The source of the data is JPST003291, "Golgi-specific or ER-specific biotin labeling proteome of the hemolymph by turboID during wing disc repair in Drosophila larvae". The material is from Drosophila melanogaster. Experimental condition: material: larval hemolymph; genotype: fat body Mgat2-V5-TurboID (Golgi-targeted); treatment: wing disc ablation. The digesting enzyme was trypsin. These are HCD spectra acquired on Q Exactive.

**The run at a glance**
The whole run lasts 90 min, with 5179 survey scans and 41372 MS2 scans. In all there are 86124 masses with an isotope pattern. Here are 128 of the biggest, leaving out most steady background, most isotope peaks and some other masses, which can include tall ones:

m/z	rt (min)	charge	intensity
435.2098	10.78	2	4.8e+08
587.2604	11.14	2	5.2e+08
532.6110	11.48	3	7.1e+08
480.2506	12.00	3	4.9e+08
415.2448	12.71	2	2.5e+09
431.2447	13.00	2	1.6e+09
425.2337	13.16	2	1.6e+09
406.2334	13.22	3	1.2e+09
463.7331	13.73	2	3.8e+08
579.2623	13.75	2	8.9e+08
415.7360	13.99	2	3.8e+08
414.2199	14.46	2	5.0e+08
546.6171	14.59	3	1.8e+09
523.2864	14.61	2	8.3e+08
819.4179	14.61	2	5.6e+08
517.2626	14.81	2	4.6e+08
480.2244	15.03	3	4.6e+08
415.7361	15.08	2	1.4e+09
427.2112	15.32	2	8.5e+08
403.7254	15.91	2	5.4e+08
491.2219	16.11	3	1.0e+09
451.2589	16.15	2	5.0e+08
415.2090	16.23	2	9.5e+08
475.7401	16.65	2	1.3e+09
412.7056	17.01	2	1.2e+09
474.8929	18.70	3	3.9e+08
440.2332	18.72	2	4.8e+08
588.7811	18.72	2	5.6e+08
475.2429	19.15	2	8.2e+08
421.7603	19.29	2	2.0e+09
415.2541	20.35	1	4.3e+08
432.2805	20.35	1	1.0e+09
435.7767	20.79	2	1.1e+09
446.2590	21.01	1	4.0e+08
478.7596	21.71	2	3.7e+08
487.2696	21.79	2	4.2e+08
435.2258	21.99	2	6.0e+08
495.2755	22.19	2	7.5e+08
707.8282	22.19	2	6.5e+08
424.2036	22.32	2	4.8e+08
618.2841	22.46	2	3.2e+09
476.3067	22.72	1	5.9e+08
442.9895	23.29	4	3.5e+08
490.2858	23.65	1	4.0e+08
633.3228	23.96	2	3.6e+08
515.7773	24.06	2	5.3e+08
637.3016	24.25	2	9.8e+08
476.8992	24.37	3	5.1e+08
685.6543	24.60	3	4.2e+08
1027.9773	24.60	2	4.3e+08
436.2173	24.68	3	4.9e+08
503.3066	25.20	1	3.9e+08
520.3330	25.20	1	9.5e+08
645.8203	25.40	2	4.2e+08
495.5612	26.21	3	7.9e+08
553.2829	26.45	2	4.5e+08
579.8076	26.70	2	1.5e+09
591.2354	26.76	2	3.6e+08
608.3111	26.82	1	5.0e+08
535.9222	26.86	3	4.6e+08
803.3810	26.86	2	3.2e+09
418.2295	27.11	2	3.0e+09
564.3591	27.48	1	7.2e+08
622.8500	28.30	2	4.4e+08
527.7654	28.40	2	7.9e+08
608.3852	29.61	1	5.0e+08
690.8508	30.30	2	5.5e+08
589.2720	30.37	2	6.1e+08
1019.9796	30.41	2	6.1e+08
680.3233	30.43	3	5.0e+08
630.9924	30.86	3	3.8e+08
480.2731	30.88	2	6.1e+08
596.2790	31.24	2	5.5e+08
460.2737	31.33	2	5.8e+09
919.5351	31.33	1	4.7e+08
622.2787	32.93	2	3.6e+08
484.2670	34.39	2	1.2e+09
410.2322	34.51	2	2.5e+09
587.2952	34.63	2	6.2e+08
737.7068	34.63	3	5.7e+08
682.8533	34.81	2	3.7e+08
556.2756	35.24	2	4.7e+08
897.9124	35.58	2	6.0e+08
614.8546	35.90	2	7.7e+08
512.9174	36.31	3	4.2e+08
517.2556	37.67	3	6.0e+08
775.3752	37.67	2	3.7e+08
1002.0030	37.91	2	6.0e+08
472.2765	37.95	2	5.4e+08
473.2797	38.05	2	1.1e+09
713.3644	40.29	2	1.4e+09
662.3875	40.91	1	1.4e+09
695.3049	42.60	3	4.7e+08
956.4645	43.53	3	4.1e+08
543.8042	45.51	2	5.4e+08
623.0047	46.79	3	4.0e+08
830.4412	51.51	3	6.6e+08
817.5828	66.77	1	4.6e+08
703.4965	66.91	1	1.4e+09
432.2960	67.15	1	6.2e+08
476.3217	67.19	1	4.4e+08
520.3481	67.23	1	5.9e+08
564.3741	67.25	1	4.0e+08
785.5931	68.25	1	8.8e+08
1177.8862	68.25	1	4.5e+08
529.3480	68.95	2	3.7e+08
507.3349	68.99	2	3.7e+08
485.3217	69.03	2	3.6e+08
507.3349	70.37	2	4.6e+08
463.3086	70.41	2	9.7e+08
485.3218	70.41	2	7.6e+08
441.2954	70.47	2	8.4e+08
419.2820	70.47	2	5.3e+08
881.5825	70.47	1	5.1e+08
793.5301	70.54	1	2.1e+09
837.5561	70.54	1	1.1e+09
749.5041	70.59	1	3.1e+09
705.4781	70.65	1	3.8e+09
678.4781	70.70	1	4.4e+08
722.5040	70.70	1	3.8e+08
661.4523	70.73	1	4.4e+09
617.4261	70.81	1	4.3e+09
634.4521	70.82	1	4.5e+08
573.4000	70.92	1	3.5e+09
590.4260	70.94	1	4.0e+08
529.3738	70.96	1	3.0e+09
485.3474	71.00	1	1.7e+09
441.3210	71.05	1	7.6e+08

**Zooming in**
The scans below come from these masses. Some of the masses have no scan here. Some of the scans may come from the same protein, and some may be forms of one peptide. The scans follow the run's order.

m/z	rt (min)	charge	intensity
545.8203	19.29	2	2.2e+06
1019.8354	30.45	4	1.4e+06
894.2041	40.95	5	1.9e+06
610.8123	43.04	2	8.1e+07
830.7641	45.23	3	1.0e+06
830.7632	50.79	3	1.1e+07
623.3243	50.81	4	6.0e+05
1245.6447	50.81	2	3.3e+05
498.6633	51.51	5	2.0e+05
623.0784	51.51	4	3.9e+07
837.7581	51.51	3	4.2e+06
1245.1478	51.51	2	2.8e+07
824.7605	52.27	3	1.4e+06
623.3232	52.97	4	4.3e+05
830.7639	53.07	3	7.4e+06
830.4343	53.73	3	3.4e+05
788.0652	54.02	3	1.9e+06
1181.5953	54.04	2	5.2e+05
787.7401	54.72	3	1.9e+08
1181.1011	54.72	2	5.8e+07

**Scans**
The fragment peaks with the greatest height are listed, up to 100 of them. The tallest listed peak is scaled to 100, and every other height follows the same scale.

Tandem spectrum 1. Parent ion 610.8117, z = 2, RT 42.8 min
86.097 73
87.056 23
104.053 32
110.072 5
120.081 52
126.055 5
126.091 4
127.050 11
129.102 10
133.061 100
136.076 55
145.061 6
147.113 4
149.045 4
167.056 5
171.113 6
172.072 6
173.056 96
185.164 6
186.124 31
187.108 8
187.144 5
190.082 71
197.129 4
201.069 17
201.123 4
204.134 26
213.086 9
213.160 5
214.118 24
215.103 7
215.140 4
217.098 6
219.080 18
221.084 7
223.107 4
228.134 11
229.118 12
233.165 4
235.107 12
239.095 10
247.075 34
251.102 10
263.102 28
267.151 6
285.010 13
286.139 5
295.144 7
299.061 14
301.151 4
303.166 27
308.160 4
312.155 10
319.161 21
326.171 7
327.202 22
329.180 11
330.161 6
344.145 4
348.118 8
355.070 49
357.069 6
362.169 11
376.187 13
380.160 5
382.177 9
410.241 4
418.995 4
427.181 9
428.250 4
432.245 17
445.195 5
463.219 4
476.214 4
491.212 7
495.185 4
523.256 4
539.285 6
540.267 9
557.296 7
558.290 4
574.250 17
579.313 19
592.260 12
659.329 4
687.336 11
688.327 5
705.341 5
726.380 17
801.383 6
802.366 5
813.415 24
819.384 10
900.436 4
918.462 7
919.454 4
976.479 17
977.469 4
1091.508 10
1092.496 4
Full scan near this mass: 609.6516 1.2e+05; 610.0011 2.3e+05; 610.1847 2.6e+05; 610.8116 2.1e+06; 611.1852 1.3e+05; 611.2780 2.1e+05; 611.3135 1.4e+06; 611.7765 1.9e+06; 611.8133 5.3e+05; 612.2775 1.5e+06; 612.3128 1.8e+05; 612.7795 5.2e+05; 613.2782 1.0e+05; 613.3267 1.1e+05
Rank 1: FDVETINVLGN
Posterior probability: 0.99
Runners-up: -
Peak assignments:
ion	m/z
y1+	133.061
y2-NH3+	173.056
L/I immonium	86.097
y2+	190.082
F immonium	120.081
b2+	263.102
y3+	303.166
N immonium	87.056
int INV	327.202
b5-H2O+	574.250
a2+	235.107
b5+	592.260
b3+	362.169
int TIN	329.180
b6-H2O+	687.336
b7+	819.384
b8+	918.462
b4+	491.212
b7-H2O+	801.383
y2-H2O+	172.072
y3-NH3+	286.139
b7-NH3+	802.366
b6+	705.341
int DVET	445.195
int TINV	428.250
int DVE	344.145
a4+	463.219
b8-H2O+	900.436

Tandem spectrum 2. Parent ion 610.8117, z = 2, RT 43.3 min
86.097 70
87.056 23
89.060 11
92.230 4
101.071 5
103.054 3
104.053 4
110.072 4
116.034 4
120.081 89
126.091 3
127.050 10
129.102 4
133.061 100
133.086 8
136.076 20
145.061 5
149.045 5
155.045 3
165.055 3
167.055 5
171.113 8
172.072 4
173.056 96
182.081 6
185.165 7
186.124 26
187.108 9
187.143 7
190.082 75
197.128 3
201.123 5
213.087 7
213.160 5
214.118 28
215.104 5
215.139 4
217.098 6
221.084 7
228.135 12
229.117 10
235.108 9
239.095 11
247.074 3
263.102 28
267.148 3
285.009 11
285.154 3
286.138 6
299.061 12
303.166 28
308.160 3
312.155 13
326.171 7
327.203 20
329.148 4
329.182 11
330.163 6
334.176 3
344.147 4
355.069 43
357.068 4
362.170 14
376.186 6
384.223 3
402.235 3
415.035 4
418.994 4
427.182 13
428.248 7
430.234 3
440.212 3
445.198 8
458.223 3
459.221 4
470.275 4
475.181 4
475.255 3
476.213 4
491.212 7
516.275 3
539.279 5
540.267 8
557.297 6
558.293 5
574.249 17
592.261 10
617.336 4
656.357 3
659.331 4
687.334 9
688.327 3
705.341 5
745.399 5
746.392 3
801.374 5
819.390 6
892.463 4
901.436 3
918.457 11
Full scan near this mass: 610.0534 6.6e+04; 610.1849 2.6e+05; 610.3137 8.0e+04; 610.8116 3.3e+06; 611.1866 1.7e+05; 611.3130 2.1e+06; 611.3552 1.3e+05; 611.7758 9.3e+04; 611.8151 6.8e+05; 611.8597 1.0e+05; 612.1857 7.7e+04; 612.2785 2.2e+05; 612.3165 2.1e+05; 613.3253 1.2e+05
Same precursor as scan 1 and at about the same time. Recurring here: that scan's b4+, b5+, b6+, b7+, b8+, y1+, y2+ and y3+.
Rank 1: FDVETINVLGN
Posterior probability: 0.99
Runners-up: -
Peak assignments:
ion	m/z
y1+	133.061
y2-NH3+	173.056
F immonium	120.081
y2+	190.082
L/I immonium	86.097
y3+	303.166
int NV	214.118
b2+	263.102
int NV-CO	186.124
N immonium	87.056
int INV	327.203
b5-H2O+	574.249
b3+	362.170
int IN	228.135
b8+	918.457
int TIN	329.182
int VE	229.117
b5+	592.261
b6-H2O+	687.334
int DV-CO	187.108
a2+	235.108
int LG	171.113
b4+	491.212
int TINV	428.248
int VL-CO	185.165
int TI-CO	187.143
b7+	819.390
y3-NH3+	286.138
b7-H2O+	801.374
int DV	215.104
b6+	705.341
int VL	213.160
int VE-CO	201.123
y2-H2O+	172.072
y1-NH3+	116.034
int TI	215.139
int DVE	344.147
y3-H2O+	285.154
y5+	516.275
int TI-H2O	197.128
b8-NH3+	901.436
y4-H2O+	384.223
y4+	402.235
a3+	334.176
int ETIN	458.223

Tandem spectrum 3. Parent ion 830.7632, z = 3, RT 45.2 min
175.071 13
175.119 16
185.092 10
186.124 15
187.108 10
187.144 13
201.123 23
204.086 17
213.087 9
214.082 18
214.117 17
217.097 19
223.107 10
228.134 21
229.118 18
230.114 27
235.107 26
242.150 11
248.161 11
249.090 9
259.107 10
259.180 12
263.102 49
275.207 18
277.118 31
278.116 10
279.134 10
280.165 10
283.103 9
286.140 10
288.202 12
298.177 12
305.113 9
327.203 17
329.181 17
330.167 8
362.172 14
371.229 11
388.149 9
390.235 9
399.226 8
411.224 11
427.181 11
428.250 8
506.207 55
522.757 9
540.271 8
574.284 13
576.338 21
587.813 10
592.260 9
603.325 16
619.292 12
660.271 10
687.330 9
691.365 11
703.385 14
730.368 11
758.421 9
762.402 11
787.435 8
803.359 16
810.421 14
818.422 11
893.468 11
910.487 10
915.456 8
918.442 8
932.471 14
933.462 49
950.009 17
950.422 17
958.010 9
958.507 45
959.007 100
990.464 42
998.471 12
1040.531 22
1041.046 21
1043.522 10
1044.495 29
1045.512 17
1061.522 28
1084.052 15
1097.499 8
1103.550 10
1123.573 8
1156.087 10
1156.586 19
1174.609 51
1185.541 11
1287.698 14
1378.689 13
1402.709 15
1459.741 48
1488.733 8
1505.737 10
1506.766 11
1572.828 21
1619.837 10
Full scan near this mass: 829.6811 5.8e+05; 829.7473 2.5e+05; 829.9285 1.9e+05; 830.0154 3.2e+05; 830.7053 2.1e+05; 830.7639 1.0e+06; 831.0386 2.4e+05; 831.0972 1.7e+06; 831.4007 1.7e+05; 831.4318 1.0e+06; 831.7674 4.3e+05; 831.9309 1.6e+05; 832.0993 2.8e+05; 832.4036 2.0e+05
Against scan 1, the neutral mass is about 1269.66 Da heavier. Recurring here: scan 1's b2+, b3+, b5+ and b8+. Shifted by that mass: that scan's y1+ to 1402.709 (y13+ here), y2+ to 1459.741 (y14+ here), y3+ to 1572.828 (y15+ here).
Rank 1: FDVETINVLGN[+0.9840]IIQGNADSVDKK
Posterior probability: 0.98
Runners-up: -
Peak assignments:
ion	m/z
y11+	1174.609
y9+	933.462
b2+	263.102
y14+	1459.741
y10-NH3+	1044.495
y10+	1061.522
a2+	235.107
y15+	1572.828
y5+	576.338
y11-H2O+	1156.586
y2+	275.207
y18++	950.009
int INV	327.203
int TIN	329.181
y13+	1402.709
y12+	1287.698
b3+	362.172
y6+	691.365
y17++	893.468
y7+	762.402
y14++	730.368
int LGN[+0.9840]	286.140
y3-NH3++	187.108
y11++	587.813
y10-H2O+	1043.522
y3+	390.235
b5+	592.260
int NADS	388.149
y10-NH3++	522.757
b6-H2O+	687.330
int TINV	428.250
y9-H2O+	915.456
int LGN[+0.9840]I	399.226
int VET	330.167
b8+	918.442

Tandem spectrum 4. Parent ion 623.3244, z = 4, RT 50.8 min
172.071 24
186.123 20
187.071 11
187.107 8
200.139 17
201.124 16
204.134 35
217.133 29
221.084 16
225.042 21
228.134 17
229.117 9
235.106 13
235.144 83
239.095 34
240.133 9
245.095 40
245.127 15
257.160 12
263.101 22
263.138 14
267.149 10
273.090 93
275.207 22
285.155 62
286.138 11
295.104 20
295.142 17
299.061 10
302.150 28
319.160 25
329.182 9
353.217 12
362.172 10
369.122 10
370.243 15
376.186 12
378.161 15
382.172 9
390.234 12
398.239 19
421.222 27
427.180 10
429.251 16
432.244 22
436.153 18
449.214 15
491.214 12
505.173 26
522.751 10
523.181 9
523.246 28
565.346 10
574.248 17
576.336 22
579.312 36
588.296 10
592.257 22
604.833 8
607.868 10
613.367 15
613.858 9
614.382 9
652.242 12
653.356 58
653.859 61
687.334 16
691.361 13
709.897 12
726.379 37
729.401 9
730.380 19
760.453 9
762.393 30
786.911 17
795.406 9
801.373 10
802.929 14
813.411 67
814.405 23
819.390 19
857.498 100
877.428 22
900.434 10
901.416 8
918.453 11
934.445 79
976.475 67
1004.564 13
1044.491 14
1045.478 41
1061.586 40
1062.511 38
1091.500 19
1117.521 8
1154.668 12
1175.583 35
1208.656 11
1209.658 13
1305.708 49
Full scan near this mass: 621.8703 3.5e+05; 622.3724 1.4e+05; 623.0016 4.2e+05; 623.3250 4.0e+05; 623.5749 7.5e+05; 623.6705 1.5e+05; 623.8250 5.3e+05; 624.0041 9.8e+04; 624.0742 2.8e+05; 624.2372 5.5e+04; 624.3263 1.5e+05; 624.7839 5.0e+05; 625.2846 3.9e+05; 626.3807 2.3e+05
The same neutral mass as scan 3, in a different charge state, but 6 min later. A modification may sit on another residue here, which would move the fragments between the two sites. The peaks in common include that scan's b5+, b8+, y2+, y3+, y5+, y6+, y7+ and y14++.
Rank 1: FDVETINVLGNIIQGN[+0.9840]ADSVDKK
Posterior probability: 0.98
Runners-up: -
Peak assignments:
ion	m/z
y9+	934.445
int LGN	285.155
y10-NH3+	1045.478
b2-H2O+	245.095
y10+	1062.511
y11+	1175.583
y7+	762.393
y10-NH3++	523.246
y2+	275.207
y8+	877.428
b2+	263.101
b5+	592.257
y5+	576.336
b7+	819.390
y14++	730.380
int LGNI	398.239
y15++	786.911
b5-H2O+	574.248
b6-H2O+	687.334
y10-H2O+	1044.491
a2+	235.106
y6+	691.361
y3+	390.234
b4+	491.214
b8+	918.453
b7-H2O+	801.373
y11++	588.296
y10-H2O++	522.751
b3+	362.172
b8-H2O+	900.434
int TIN	329.182
y3-NH3++	187.107
b8-NH3+	901.416

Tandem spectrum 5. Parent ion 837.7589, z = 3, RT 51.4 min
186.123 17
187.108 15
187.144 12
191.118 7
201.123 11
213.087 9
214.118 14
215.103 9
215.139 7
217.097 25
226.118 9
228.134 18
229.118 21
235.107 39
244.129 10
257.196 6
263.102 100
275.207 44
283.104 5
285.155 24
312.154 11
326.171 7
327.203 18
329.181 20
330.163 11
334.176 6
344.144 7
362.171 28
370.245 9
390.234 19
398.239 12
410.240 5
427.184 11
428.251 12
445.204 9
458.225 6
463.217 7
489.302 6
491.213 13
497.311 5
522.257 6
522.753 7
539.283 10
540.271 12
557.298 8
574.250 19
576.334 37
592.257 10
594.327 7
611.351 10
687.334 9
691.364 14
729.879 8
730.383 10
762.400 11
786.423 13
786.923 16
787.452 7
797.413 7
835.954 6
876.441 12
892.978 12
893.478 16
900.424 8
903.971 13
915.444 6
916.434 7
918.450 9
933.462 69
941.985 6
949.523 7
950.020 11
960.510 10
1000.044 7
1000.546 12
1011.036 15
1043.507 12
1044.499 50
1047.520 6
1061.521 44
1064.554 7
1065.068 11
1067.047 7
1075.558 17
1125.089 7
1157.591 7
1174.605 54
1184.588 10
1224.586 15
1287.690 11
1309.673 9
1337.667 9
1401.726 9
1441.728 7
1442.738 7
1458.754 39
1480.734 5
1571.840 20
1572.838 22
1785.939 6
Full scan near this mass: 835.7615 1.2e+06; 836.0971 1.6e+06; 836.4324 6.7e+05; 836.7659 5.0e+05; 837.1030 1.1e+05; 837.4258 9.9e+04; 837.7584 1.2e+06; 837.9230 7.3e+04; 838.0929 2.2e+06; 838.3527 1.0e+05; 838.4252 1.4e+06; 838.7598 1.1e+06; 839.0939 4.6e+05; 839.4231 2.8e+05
Rank 1: not identified

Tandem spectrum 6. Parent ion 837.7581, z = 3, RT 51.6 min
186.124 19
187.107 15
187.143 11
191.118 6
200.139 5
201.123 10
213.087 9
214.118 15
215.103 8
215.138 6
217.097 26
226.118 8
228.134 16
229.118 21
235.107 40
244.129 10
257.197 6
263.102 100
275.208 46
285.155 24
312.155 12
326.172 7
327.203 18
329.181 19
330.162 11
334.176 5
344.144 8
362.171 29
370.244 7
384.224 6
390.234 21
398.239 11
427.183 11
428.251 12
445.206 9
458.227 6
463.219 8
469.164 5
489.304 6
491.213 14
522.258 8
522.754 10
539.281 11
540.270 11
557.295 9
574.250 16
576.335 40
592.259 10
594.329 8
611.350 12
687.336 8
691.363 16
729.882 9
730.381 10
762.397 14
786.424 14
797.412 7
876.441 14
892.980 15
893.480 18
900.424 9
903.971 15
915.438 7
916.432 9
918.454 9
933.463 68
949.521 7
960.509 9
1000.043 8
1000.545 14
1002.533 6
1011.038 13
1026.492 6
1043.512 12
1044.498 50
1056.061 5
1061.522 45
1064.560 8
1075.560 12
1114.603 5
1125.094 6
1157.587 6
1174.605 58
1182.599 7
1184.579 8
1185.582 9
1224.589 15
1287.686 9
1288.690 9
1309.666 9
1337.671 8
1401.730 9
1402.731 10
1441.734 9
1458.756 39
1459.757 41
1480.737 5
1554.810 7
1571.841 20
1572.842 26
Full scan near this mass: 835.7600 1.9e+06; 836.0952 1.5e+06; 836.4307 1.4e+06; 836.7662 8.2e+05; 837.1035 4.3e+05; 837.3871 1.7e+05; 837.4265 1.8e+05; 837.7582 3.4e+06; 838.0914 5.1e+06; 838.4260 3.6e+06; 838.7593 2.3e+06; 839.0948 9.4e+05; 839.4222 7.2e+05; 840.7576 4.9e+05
Rank 1: no reliable match

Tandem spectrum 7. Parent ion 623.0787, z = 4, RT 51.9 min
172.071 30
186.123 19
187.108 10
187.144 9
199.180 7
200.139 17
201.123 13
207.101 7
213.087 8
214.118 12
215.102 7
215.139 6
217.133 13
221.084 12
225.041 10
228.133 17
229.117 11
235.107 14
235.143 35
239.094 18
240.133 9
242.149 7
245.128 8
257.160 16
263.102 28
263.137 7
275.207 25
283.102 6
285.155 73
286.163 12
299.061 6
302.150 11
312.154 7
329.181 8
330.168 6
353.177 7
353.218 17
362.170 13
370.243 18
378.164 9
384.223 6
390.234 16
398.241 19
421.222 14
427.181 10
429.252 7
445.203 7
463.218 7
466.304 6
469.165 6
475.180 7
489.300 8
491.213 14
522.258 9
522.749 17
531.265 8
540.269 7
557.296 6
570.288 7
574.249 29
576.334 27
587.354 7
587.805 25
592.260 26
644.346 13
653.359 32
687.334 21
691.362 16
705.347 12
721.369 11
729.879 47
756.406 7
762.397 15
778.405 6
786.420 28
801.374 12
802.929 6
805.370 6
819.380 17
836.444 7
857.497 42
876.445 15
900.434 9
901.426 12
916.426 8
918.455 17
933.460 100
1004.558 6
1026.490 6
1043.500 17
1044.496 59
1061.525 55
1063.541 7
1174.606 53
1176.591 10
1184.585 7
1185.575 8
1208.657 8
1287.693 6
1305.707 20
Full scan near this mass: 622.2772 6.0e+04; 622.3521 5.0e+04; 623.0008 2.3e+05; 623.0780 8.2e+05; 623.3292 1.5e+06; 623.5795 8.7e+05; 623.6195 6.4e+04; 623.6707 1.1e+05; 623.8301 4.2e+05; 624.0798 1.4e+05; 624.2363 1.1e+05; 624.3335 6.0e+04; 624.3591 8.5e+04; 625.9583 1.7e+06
Relative to scan 3, this peptide measures about 0.98 Da lighter. Shared peaks include that scan's y5+, y6+, y7+, y9+, y10+, y11+, y11++ and y12+. Moved by the same mass, divided by the ion's charge: scan 3's y14++ to 729.879.
Rank 1: FDVETINVLGNIIQGNADSVDKK
Posterior probability: 0.99
Runners-up: -
Peak assignments:
ion	m/z
y9+	933.460
int LGN	285.155
y10-NH3+	1044.496
y10+	1061.525
y11+	1174.606
y14++	729.879
int GN	172.071
b5-H2O+	574.249
b2+	263.102
y15++	786.420
y5+	576.334
b5+	592.260
y2+	275.207
y11++	587.805
b6-H2O+	687.334
int NV-CO	186.123
int LGNI	398.241
b7+	819.380
int IN-CO	200.139
y10-NH3++	522.749
b8+	918.455
y10-H2O+	1043.500
int IN	228.133
y3+	390.234
y6+	691.362
y7+	762.397
y8+	876.445
b4+	491.213
a2+	235.107
b3+	362.170
int VE-CO	201.123
y12++	644.346
b7-H2O+	801.374
b8-NH3+	901.426
b6+	705.347
int NV	214.118
y14-NH3++	721.369
int VE	229.117
y3-NH3++	187.108
y10-H2O++	522.258
int TI-CO	187.144
y10++	531.265
b11-NH3+	1185.575
int TIN	329.181
y4+	489.300
a4+	463.218
int DV	215.102
int VET-H2O	312.154
b11-H2O+	1184.585
int IQ	242.149
int VET	330.168
y12+	1287.693
int TI	215.139
int NVLG	384.223

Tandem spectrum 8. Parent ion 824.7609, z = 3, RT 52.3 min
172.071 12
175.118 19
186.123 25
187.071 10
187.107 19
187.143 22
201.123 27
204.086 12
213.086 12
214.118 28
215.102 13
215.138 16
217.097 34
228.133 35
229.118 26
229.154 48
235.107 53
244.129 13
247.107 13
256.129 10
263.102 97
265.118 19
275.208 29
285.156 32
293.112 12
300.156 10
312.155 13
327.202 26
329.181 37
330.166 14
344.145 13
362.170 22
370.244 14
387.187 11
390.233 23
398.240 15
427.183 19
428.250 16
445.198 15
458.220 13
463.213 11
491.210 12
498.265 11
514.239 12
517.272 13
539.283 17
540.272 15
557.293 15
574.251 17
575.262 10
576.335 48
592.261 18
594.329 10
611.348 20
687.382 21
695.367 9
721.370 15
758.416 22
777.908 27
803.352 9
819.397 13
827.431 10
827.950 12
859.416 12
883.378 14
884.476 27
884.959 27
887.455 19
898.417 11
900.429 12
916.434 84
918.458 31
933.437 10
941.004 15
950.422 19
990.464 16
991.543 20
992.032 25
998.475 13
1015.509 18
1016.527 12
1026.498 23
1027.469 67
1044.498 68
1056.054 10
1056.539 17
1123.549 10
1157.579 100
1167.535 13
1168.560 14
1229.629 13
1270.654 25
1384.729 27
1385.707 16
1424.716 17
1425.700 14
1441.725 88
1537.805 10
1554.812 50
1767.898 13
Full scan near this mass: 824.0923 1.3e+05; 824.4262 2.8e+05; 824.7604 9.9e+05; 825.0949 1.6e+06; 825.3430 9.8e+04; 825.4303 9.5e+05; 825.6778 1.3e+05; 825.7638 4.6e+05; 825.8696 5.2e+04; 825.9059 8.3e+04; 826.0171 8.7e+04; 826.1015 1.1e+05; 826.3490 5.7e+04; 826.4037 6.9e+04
Relative to scan 7, this peptide measures about 17.02 Da lighter. Recurring here: that scan's b3+, b4+, b5+, b7+, b8+, y2+, y3+ and y5+. Shifted by that mass: that scan's y8+ to 859.416, y9+ to 916.434, y10+ to 1044.498, y11+ to 1157.579, y12+ to 1270.654.
Rank 1: FDVETINVLGNIIQGN[-17.0265]ADSVDKK
Posterior probability: 0.70
Runners-up: -
Peak assignments:
ion	m/z
y11+	1157.579
b2+	263.102
y14+	1441.725
y9+	916.434
y10+	1044.498
y10-NH3+	1027.469
a2+	235.107
y15+	1554.812
y5+	576.335
int TIN	329.181
int IN	228.133
int LGN	285.156
b8+	918.458
y2+	275.208
int NV	214.118
y17++	884.476
y13+	1384.729
y15++	777.908
int VE-CO	201.123
int VE	229.118
int INV	327.202
int NV-CO	186.123
y12+	1270.654
y3+	390.233
y10-H2O+	1026.498
int TI-CO	187.143
b3+	362.170
y19++	991.543
y3-NH3++	187.107
b5+	592.261
b5-H2O+	574.251
y14-NH3+	1424.716
int TI	215.138
int TINV	428.250
y14++	721.370
y18++	941.004
int LGNI	398.240
int VET	330.166
int DK	244.129
int VET-H2O	312.155
int DV	215.102
int DVE	344.145
y17+	1767.898
b7+	819.397
b8-H2O+	900.429
b4+	491.210
y10-NH3++	514.239
y8+	859.416
int GN	172.071
y9-H2O+	898.417
y15-NH3+	1537.805
y20++	1056.054
y16++	827.431
int AD	187.071

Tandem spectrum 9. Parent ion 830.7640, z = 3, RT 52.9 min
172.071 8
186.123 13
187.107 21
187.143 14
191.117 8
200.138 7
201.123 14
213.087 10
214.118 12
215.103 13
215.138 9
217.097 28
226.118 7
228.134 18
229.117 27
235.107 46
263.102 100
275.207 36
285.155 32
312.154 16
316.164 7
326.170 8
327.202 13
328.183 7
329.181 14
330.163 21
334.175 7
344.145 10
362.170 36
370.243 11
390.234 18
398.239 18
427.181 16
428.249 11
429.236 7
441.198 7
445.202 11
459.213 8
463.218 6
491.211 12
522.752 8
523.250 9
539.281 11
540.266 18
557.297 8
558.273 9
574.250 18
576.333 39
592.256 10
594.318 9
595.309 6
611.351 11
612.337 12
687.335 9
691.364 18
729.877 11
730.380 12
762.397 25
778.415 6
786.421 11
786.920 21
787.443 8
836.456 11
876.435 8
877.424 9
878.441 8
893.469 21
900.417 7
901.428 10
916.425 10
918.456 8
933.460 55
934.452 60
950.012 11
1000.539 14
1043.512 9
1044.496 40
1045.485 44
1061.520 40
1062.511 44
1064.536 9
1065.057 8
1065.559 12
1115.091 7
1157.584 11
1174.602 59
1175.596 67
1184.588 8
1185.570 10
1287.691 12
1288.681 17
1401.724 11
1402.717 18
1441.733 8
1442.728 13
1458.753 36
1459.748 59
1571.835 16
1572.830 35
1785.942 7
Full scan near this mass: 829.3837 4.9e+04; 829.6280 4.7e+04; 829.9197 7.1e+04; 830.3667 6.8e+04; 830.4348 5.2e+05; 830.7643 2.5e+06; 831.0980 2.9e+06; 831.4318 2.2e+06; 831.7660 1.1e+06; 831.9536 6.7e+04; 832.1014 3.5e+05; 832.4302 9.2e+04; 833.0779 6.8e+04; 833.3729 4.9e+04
Same neutral mass as scan 4, in a different charge state, but 2 min later. A modification may sit on another residue here, which would move the fragments between the two sites. The peaks in common include that scan's b8+, y2+, y3+, y5+, y6+, y7+, y14++ and y15++.
Rank 1: FDVETINVLGN[+0.9840]IIQGNADSVDKK
Posterior probability: 0.70
Runners-up: FDVETINVLGNIIQGN[+0.9840]ADSVDKK (confidence 0.10); FDVETIN[+0.9840]VLGNIIQGNADSVDKK (confidence 0.05)
Positional isomers that this scan does not fully resolve.
Peak assignments, assuming the first:
ion	m/z
b2+	263.102
y11+ 13C	1175.596
y11+	1174.602
y14+	1459.748
y9+	933.460
a2+	235.107
y10-NH3+	1044.496
y10+	1061.520
y5+	576.333
y2+	275.207
b3+	362.170
y15+	1572.830
int VE	229.117
y7+	762.397
int VET	330.163
y17++	893.469
y3-NH3++	187.107
y15++	786.920
b5-H2O+	574.250
y3+	390.234
y6+	691.364
y13+	1402.717
int IN	228.134
int VET-H2O	312.154
int TI-CO	187.143
int TIN	329.181
y19++	1000.539
int VE-CO	201.123
int NV-CO	186.123
int INV	327.202
int DV	215.103
y14-NH3+	1442.728
int NV	214.118
y20++ 13C	1065.559
y12+	1287.691
b4+	491.211
y14++	730.380
y18++	950.012
y16++	836.456
int TINV	428.249
y11-NH3+	1157.584
y9-NH3+	916.425
b8-NH3+	901.428
b5+	592.256
b11-H2O+	1185.570
int DVE	344.145
y10-H2O+	1043.512
b6-H2O+	687.335
int TI	215.138
y10-NH3++ 13C	523.250
y20++	1065.057
y14-H2O+	1441.733
y8+	876.435
int GN	172.071
b8+	918.456
y10-NH3++	522.752
y17+	1785.942
a3+	334.175
int IN-CO	200.138
a4+	463.218

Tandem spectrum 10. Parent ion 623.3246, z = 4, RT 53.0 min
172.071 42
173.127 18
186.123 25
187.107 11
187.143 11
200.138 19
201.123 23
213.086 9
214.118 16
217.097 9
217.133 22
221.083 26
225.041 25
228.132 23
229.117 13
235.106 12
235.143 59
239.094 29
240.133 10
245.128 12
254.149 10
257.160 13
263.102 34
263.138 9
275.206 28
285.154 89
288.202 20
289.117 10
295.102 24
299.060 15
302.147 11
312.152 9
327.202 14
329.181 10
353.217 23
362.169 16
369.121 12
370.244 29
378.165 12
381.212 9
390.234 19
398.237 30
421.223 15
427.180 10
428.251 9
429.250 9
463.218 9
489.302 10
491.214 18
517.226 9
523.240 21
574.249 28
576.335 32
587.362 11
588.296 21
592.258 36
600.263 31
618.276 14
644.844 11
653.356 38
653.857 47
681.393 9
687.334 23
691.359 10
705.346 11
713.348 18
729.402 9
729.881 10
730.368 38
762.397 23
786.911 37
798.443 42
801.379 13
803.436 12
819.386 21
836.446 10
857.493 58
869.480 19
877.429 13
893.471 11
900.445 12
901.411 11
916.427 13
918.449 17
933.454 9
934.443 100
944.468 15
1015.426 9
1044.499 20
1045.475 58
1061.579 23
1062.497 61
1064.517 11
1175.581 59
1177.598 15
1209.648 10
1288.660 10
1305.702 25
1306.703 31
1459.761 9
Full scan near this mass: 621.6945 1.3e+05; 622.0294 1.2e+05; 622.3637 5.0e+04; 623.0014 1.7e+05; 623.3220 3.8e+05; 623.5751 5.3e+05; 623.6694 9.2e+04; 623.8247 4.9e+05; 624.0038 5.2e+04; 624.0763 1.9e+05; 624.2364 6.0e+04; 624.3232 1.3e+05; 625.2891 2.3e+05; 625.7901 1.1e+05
The same precursor as scan 4, but 2 min later. Recurring here: scan 4's y7+, y8+, y9+, y10+, y11+, y11++, y14++ and y15++.
Rank 1: FDVETINVLGNIIQGN[+0.9840]ADSVDKK
Posterior probability: 0.98
Runners-up: -
Peak assignments:
ion	m/z
y9+	934.443
int LGN	285.154
y10+	1062.497
y11+	1175.581
y10-NH3+	1045.475
int GN	172.071
y14++	730.368
y15++	786.911
b5+	592.258
b2+	263.102
y5+	576.335
int LGNI	398.237
b5-H2O+	574.249
y2+	275.206
int NV-CO	186.123
y7+	762.397
int IN	228.132
b6-H2O+	687.334
int VE-CO	201.123
y11++	588.296
b7+	819.386
y10-NH3++	523.240
y10-H2O+	1044.499
int IN-CO	200.138
y3+	390.234
b4+	491.214
b8+	918.449
int NV	214.118
b3+	362.169
int INV	327.202
b7-H2O+	801.379
y9-H2O+	916.427
y8+	877.429
int VE	229.117
b8-H2O+	900.445
a2+	235.106
y17++	893.471
y3-NH3++	187.107
y12++	644.844
b6+	705.346
int TIN	329.181
y4+	489.302
y12+	1288.660
y6+	691.359
y16++	836.446
y9+++	312.152
a4+	463.218
int TINV	428.251

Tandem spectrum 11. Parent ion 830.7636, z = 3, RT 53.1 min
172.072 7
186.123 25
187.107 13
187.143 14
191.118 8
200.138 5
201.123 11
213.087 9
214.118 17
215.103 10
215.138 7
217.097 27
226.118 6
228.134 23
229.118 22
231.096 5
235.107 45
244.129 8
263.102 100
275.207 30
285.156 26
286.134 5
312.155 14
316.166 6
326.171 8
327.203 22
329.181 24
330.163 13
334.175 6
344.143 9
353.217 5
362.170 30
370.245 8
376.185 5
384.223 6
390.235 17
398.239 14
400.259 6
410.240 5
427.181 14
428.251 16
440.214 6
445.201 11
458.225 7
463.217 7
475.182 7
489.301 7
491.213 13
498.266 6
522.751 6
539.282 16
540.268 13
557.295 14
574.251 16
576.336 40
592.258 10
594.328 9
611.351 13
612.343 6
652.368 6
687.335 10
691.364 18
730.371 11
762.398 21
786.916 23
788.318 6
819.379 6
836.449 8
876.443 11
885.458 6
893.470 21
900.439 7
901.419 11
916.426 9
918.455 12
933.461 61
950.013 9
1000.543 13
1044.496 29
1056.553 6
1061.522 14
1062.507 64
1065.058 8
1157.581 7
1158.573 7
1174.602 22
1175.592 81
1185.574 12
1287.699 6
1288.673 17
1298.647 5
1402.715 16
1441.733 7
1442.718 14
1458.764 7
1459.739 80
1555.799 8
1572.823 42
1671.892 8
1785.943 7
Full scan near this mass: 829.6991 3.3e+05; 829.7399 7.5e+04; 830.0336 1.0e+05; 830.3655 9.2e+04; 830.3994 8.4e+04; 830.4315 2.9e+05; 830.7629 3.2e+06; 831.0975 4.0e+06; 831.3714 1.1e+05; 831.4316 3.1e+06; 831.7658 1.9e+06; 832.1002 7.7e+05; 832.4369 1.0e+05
The same neutral mass as scan 10, at another charge and at about the same time. A modification may sit on another residue here, which would move the fragments between the two sites. Recurring here: that scan's y7+, y10+, y11+, y12+, y14++, y15++, y16++ and y17++.
Rank 1: FDVETINVLGNIIQ[+0.9840]GNADSVDKK
Posterior probability: 0.90
Runners-up: FDVETINVLGN[+0.9840]IIQGNADSVDKK (confidence 0.05)
Positional isomers that this scan does not fully resolve.
Peak assignments, assuming the first:
ion	m/z
b2+	263.102
y11+	1175.592
y14+	1459.739
y10+	1062.507
y9+	933.461
a2+	235.107
y15+	1572.823
y5+	576.336
b3+	362.170
y2+	275.207
y10-H2O+	1044.496
int LGN	285.156
int NV-CO	186.123
int TIN	329.181
int IN	228.134
y15++	786.916
int INV	327.203
int VE	229.118
y7+	762.398
y17++	893.470
y6+	691.364
y12+	1288.673
y3+	390.235
int NV	214.118
int TINV	428.251
y13+	1402.715
b5-H2O+	574.251
int TI-CO	187.143
int LGNI	398.239
y14-NH3+	1442.718
y3-NH3++	187.107
y19++	1000.543
b4+	491.213
b8+	918.455
b11-NH3+	1185.574
y14++	730.371
int VE-CO	201.123
y8+	876.443
int DV	215.103
b5+	592.258
b6-H2O+	687.335
int DVE	344.143
int ET-H2O	213.087
y18++	950.013
y20++	1065.058
y15-NH3+	1555.799
int DK	244.129
y16++	836.449
y16+	1671.892
y17+	1785.943
b8-H2O+	900.439
int TI	215.138
int GN	172.072
y11-NH3+	1158.573
y9-H2O++	458.225
y14-H2O+	1441.733
y11-H2O+	1157.581
y4+	489.301
a4+	463.217
a3+	334.175
y20-NH3++	1056.553
int NVLG	384.223
y10-H2O++	522.751
int IN-CO	200.138
int ET	231.096

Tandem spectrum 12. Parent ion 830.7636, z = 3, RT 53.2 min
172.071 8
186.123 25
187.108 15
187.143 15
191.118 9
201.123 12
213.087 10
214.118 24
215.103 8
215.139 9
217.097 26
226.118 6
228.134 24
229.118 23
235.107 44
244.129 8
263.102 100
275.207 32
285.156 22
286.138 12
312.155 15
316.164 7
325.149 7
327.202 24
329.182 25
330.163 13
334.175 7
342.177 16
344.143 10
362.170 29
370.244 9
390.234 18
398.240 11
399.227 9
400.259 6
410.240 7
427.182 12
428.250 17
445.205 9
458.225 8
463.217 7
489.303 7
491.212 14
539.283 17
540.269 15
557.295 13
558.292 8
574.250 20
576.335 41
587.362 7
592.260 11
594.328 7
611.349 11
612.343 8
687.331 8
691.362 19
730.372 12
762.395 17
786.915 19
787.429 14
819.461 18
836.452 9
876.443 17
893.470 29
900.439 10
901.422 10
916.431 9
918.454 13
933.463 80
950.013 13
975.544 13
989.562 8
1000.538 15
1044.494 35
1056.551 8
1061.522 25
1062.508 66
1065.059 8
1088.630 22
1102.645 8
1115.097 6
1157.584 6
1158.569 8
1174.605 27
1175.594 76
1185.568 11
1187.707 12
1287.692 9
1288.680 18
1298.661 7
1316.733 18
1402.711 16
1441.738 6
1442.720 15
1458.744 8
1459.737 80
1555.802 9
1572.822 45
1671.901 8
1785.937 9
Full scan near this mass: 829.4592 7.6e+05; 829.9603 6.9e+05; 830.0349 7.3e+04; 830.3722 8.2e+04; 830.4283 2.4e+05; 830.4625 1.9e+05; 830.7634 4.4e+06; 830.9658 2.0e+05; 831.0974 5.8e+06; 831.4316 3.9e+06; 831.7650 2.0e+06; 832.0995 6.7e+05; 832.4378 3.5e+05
The same precursor as scan 11 and at about the same time. The peaks in common include scan 11's y15++, y16+, y16++, y17+, y17++, y18++, y19++ and y20++.
Rank 1: FDVETINVLGNIIQ[+0.9840]GNADSVDKK
Posterior probability: 0.70
Runners-up: FDVETINVLGN[+0.9840]IIQGNADSVDKK (confidence 0.25)
Positional isomers that this scan does not fully resolve.
Peak assignments, assuming the first:
ion	m/z
b2+	263.102
y14+	1459.737
y9+	933.463
y11+	1175.594
y10+	1062.508
y15+	1572.822
a2+	235.107
y5+	576.335
y10-H2O+	1044.494
y2+	275.207
y17++	893.470
b3+	362.170
int NV-CO	186.123
int TIN	329.182
int IN	228.134
int NV	214.118
int INV	327.202
int VE	229.118
int LGN	285.156
b5-H2O+	574.250
y15++	786.915
y6+	691.362
y3+	390.234
y12+	1288.680
int TINV	428.250
y7+	762.395
y8+	876.443
y13+	1402.711
y3-NH3++	187.108
int TI-CO	187.143
y19++	1000.538
y14-NH3+	1442.720
b4+	491.212
b8+	918.454
y18++	950.013
y14++	730.372
int VE-CO	201.123
b5+	592.260
int LGNI	398.240
b11-NH3+	1185.568
b8-H2O+	900.439
int DVE	344.143
b8-NH3+	901.422
y17+	1785.937
int TI	215.139
y15-NH3+	1555.802
y16++	836.452
y9-NH3+	916.431
int GN	172.071
y16+	1671.901
y11-NH3+	1158.569
b6-H2O+	687.331
int DV	215.103
y20++	1065.059
int DK	244.129
y9-H2O++	458.225
y20-NH3++	1056.551
a3+	334.175
b12-NH3+	1298.661
a4+	463.217
y4+	489.303
y11-H2O+	1157.584
y14-H2O+	1441.738

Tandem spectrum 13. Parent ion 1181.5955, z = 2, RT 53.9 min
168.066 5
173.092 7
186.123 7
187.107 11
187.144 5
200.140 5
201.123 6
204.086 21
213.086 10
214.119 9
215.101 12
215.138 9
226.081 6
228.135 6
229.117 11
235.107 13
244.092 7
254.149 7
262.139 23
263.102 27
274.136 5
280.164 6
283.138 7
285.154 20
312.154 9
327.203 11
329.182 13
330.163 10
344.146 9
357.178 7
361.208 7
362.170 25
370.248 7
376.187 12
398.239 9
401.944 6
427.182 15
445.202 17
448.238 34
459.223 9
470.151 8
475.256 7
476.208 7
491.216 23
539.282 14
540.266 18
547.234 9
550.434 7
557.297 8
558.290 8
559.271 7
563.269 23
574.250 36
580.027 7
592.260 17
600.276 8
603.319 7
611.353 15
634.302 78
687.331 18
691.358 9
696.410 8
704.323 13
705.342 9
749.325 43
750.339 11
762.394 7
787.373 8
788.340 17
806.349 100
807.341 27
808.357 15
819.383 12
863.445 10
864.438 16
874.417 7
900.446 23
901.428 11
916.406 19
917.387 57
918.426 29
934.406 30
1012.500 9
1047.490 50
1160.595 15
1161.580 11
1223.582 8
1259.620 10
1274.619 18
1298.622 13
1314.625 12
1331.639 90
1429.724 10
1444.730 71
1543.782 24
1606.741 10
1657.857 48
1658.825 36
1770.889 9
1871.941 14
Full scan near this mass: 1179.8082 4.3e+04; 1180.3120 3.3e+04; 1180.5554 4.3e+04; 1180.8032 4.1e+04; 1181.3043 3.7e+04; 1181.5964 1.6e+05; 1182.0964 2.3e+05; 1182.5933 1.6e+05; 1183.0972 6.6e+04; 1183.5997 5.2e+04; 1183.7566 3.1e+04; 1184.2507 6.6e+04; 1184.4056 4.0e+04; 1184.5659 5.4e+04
Against scan 3, the neutral mass is about 128.09 Da lighter. Recurring here: scan 3's b2+, b3+ and b5+. Moved by the same mass: scan 3's y3+ to 262.139 (y2+ here), y5+ to 448.238 (y4+ here), y6+ to 563.269 (y5+ here), y7+ to 634.302 (y6+ here), y13+ to 1274.619 (y12+ here).
Rank 1: FDVETINVLGNIIQGN[+0.9840]ADSVDK
Posterior probability: 0.99
Runners-up: -
Peak assignments:
ion	m/z
y8+	806.349
y13+	1331.639
y6+	634.302
y14+	1444.730
y9-NH3+	917.387
y10+	1047.490
y16+	1657.857
y7+	749.325
b5-H2O+	574.250
y4+	448.238
y9+	934.406
b2+	263.102
b3+	362.170
y15+	1543.782
y5+	563.269
y2+	262.139
b4+	491.216
b8-H2O+	900.446
int LGN	285.154
y9-H2O+	916.406
y12+	1274.619
b6-H2O+	687.331
y8-H2O+	788.340
b5+	592.260
y18+	1871.941
int TIN	329.182
a2+	235.107
b7+	819.383
int DV	215.101
y13-NH3+	1314.625
int VE	229.117
int SV	187.107
int INV	327.203
b8-NH3+	901.428
int VET	330.163
int NV	214.119
int TI	215.138
int LGNI	398.239
int VET-H2O	312.154
b6+	705.342
int DVE	344.146
y3+	361.208
int GN[+0.9840]A	244.092
int NV-CO	186.123
int VE-CO	201.123
int IN	228.135
int IN-CO	200.140
int TI-CO	187.144

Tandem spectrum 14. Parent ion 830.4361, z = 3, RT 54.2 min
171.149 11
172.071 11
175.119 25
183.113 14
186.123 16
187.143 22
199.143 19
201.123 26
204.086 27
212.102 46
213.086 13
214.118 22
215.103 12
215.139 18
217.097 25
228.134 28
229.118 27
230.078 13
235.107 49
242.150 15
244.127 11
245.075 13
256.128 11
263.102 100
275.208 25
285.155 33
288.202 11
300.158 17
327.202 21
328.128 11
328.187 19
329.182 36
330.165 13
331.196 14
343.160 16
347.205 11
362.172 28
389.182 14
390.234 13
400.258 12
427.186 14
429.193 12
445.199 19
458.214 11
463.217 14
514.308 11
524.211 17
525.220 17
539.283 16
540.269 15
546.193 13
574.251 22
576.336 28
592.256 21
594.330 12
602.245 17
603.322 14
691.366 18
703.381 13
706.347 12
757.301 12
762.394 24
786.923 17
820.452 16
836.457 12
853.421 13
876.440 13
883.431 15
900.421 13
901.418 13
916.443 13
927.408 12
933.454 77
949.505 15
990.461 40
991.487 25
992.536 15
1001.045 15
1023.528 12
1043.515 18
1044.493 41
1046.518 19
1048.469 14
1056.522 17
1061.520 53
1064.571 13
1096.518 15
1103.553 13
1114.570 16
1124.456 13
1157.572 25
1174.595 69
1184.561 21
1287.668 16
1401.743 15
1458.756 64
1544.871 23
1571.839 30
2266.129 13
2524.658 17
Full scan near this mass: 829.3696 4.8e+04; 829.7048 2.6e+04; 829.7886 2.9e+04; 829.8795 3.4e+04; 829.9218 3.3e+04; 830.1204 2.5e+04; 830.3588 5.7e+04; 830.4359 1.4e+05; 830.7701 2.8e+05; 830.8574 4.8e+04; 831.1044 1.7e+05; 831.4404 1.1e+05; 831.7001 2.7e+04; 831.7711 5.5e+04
Same neutral mass as scan 7, in a different charge state, but 2 min later. The peaks in common include scan 7's y5+, y6+, y7+, y8+, y9+, y10+, y11+ and y12+.
Rank 1: FDVETINVLGNIIQGNADSVDKK
Posterior probability: 0.98
Runners-up: -
Peak assignments:
ion	m/z
b2+	263.102
y9+	933.454
y11+	1174.595
y14+	1458.756
y10+	1061.520
a2+	235.107
y10-NH3+	1044.493
int TIN	329.182
int LGN	285.155
y15+	1571.839
b3+	362.172
y5+	576.336
y11-NH3+	1157.572
y2+	275.208
y7+	762.394
b5-H2O+	574.251
int INV	327.202
b5+	592.256
y6+	691.366
y10-H2O+	1043.515
y12+	1287.668
y18++	949.505
y13+	1401.743
y9-NH3+	916.443
y20++	1064.571
b8-NH3+	901.418
y8+	876.440
int VET	330.165
y3+	390.234

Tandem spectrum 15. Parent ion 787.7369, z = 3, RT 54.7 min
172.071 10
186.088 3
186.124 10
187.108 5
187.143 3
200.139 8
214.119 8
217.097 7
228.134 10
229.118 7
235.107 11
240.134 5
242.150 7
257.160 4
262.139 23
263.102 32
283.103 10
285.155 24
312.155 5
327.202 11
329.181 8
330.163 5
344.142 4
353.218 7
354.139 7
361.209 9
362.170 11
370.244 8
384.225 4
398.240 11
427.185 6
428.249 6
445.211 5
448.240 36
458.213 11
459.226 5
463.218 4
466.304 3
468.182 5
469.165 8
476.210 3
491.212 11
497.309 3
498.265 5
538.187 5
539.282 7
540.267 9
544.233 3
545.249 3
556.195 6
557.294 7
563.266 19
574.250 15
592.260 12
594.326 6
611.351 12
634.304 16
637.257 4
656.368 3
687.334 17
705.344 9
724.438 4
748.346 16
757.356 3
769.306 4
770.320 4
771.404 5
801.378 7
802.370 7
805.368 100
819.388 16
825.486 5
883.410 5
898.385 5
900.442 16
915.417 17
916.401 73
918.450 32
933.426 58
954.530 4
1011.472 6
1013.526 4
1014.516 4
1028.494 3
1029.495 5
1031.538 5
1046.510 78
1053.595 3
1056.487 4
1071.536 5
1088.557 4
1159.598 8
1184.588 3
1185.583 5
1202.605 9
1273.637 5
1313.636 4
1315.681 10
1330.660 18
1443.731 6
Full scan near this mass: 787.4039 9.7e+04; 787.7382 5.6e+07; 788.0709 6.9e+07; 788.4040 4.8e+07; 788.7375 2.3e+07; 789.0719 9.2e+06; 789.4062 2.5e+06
Relative to scan 13, this peptide measures about 0.99 Da lighter. The peaks in common include scan 13's b5+, b6+, b7+, y2+, y3+, y4+, y5+ and y6+. Shifted by that mass: scan 13's y7+ to 748.346, y8+ to 805.368, y9+ to 933.426, y10+ to 1046.510, y12+ to 1273.637.
Rank 1: FDVETINVLGNIIQGNADSVDK
Posterior probability: 0.99
Runners-up: -
Peak assignments:
ion	m/z
y8+	805.368
y10+	1046.510
y9-NH3+	916.401
y9+	933.426
y4+	448.240
b8+	918.450
b2+	263.102
int LGN	285.155
y2+	262.139
y5+	563.266
y13+	1330.660
y9-H2O+	915.417
b6-H2O+	687.334
b8-H2O+	900.442
b7+	819.388
y7+	748.346
y6+	634.304
b5-H2O+	574.250
b5+	592.260
a2+	235.107
int LGNI	398.240
b3+	362.170
y9-H2O++	458.213
int INV	327.202
b4+	491.212
b12+	1315.681
int GN	172.071
int IN	228.134
int NV-CO	186.124
b6+	705.344
y3+	361.209
b11+	1202.605
int TIN	329.181
int IN-CO	200.139
y11+	1159.598
int NV	214.119
b7-H2O+	801.378
int IQ	242.150
int VE	229.118
y14+	1443.731
int TINV	428.249
y12+	1273.637
b11-NH3+	1185.583
int SV	187.108
int VET-H2O	312.155
b9+	1031.538
int VET	330.163
b10-NH3+	1071.536
b10+	1088.557
int NVLG	384.225
b9-NH3+	1014.516
y13-NH3+	1313.636
b9-H2O+	1013.526
a4+	463.218
y10-H2O+	1028.494
int QG	186.088
b11-H2O+	1184.588

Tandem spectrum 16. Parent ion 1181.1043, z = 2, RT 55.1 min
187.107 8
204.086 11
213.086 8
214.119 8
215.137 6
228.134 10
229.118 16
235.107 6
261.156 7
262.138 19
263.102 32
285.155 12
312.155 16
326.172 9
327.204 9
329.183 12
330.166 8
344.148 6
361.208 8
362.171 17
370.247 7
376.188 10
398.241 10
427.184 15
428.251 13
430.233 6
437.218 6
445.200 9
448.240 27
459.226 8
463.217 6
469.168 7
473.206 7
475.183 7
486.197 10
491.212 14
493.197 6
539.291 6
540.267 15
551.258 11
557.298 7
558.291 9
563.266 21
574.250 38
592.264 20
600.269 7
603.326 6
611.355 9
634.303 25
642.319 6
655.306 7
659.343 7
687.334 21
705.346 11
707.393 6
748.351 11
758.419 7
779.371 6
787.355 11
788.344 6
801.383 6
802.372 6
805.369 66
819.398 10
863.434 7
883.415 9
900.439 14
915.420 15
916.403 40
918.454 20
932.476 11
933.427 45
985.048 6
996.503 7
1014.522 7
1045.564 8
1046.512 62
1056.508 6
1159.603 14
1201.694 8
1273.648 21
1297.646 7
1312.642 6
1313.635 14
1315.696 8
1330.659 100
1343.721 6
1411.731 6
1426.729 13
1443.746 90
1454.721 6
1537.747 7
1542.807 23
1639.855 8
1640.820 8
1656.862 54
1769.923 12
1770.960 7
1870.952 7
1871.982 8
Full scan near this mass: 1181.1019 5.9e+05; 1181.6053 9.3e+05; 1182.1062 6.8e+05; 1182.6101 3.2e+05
The same neutral mass as scan 15, in a different charge state and at about the same time. The peaks in common include scan 15's y7+, y8+, y9+, y10+, y11+, y12+, y13+ and y14+.
Rank 1: FDVETINVLGNIIQGNADSVDK
Posterior probability: 0.99
Runners-up: -
Peak assignments:
ion	m/z
y13+	1330.659
y14+	1443.746
y8+	805.369
y10+	1046.512
y16+	1656.862
y9+	933.427
y9-NH3+	916.403
b5-H2O+	574.250
b2+	263.102
y4+	448.240
y6+	634.303
y15+	1542.807
y12+	1273.648
b6-H2O+	687.334
y5+	563.266
b5+	592.264
b8+	918.454
y2+	262.138
b3+	362.171
int VET-H2O	312.155
int VE	229.118
y9-H2O+	915.420
b8-H2O+	900.439
y11+	1159.603
b4+	491.212
y13-NH3+	1313.635
int TINV	428.251
y14-NH3+	1426.729
y17+	1769.923
int TIN	329.183
int LGN	285.155
y8-H2O+	787.355
y7+	748.351
b6+	705.346
b7+	819.398
int IN	228.134
int LGNI	398.241
int INV	327.204
int VET	330.166
int NV	214.119
int SV	187.107
y3+	361.208
b12+	1315.696
y16-NH3+	1639.855
b9-NH3+	1014.522
b4-H2O+	473.206
y18+	1870.952
y4-H2O+	430.233
y13-H2O+	1312.642
b7-H2O+	801.383
b7-NH3+	802.372
a4+	463.217
y8-NH3+	788.344
int TI	215.137
int DVE	344.148
a2+	235.107
b13-NH3+	1411.731

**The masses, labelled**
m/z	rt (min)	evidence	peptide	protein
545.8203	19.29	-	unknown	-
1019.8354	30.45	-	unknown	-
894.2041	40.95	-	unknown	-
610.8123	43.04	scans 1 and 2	FDVETINVLGN	Lsp2
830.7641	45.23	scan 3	FDVETINVLGN[+0.9840]IIQGNADSVDKK	Lsp2
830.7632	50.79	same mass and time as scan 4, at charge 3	FDVETINVLGNIIQGN[+0.9840]ADSVDKK	Lsp2
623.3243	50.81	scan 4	FDVETINVLGNIIQGN[+0.9840]ADSVDKK	Lsp2
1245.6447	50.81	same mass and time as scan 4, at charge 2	FDVETINVLGNIIQGN[+0.9840]ADSVDKK	Lsp2
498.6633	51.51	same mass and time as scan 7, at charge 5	FDVETINVLGNIIQGNADSVDKK	Lsp2
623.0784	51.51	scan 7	FDVETINVLGNIIQGNADSVDKK	Lsp2
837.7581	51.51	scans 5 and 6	unknown	-
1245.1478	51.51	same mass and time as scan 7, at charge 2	FDVETINVLGNIIQGNADSVDKK	Lsp2
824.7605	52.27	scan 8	FDVETINVLGNIIQGN[-17.0265]ADSVDKK (uncertain)	Lsp2, if the peptide is right
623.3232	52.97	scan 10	FDVETINVLGNIIQGN[+0.9840]ADSVDKK	Lsp2
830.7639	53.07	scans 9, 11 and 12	FDVETINVLGNIIQ[+0.9840]GNADSVDKK (site uncertain)	Lsp2
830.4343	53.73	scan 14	FDVETINVLGNIIQGNADSVDKK	Lsp2
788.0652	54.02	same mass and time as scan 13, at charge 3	FDVETINVLGNIIQGN[+0.9840]ADSVDK	Lsp2
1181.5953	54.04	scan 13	FDVETINVLGNIIQGN[+0.9840]ADSVDK	Lsp2
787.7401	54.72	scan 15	FDVETINVLGNIIQGNADSVDK	Lsp2
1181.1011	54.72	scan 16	FDVETINVLGNIIQGNADSVDK	Lsp2

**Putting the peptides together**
- Scans 1, 2, 3, 4, 7, 9, 10, 11, 12, 13, 14, 15 and 16: 3 peptides of Larval serum protein 2 (Lsp2, Q24388). These scans cover residues 345-367 of its 701 residues. Scan 8 may belong here too.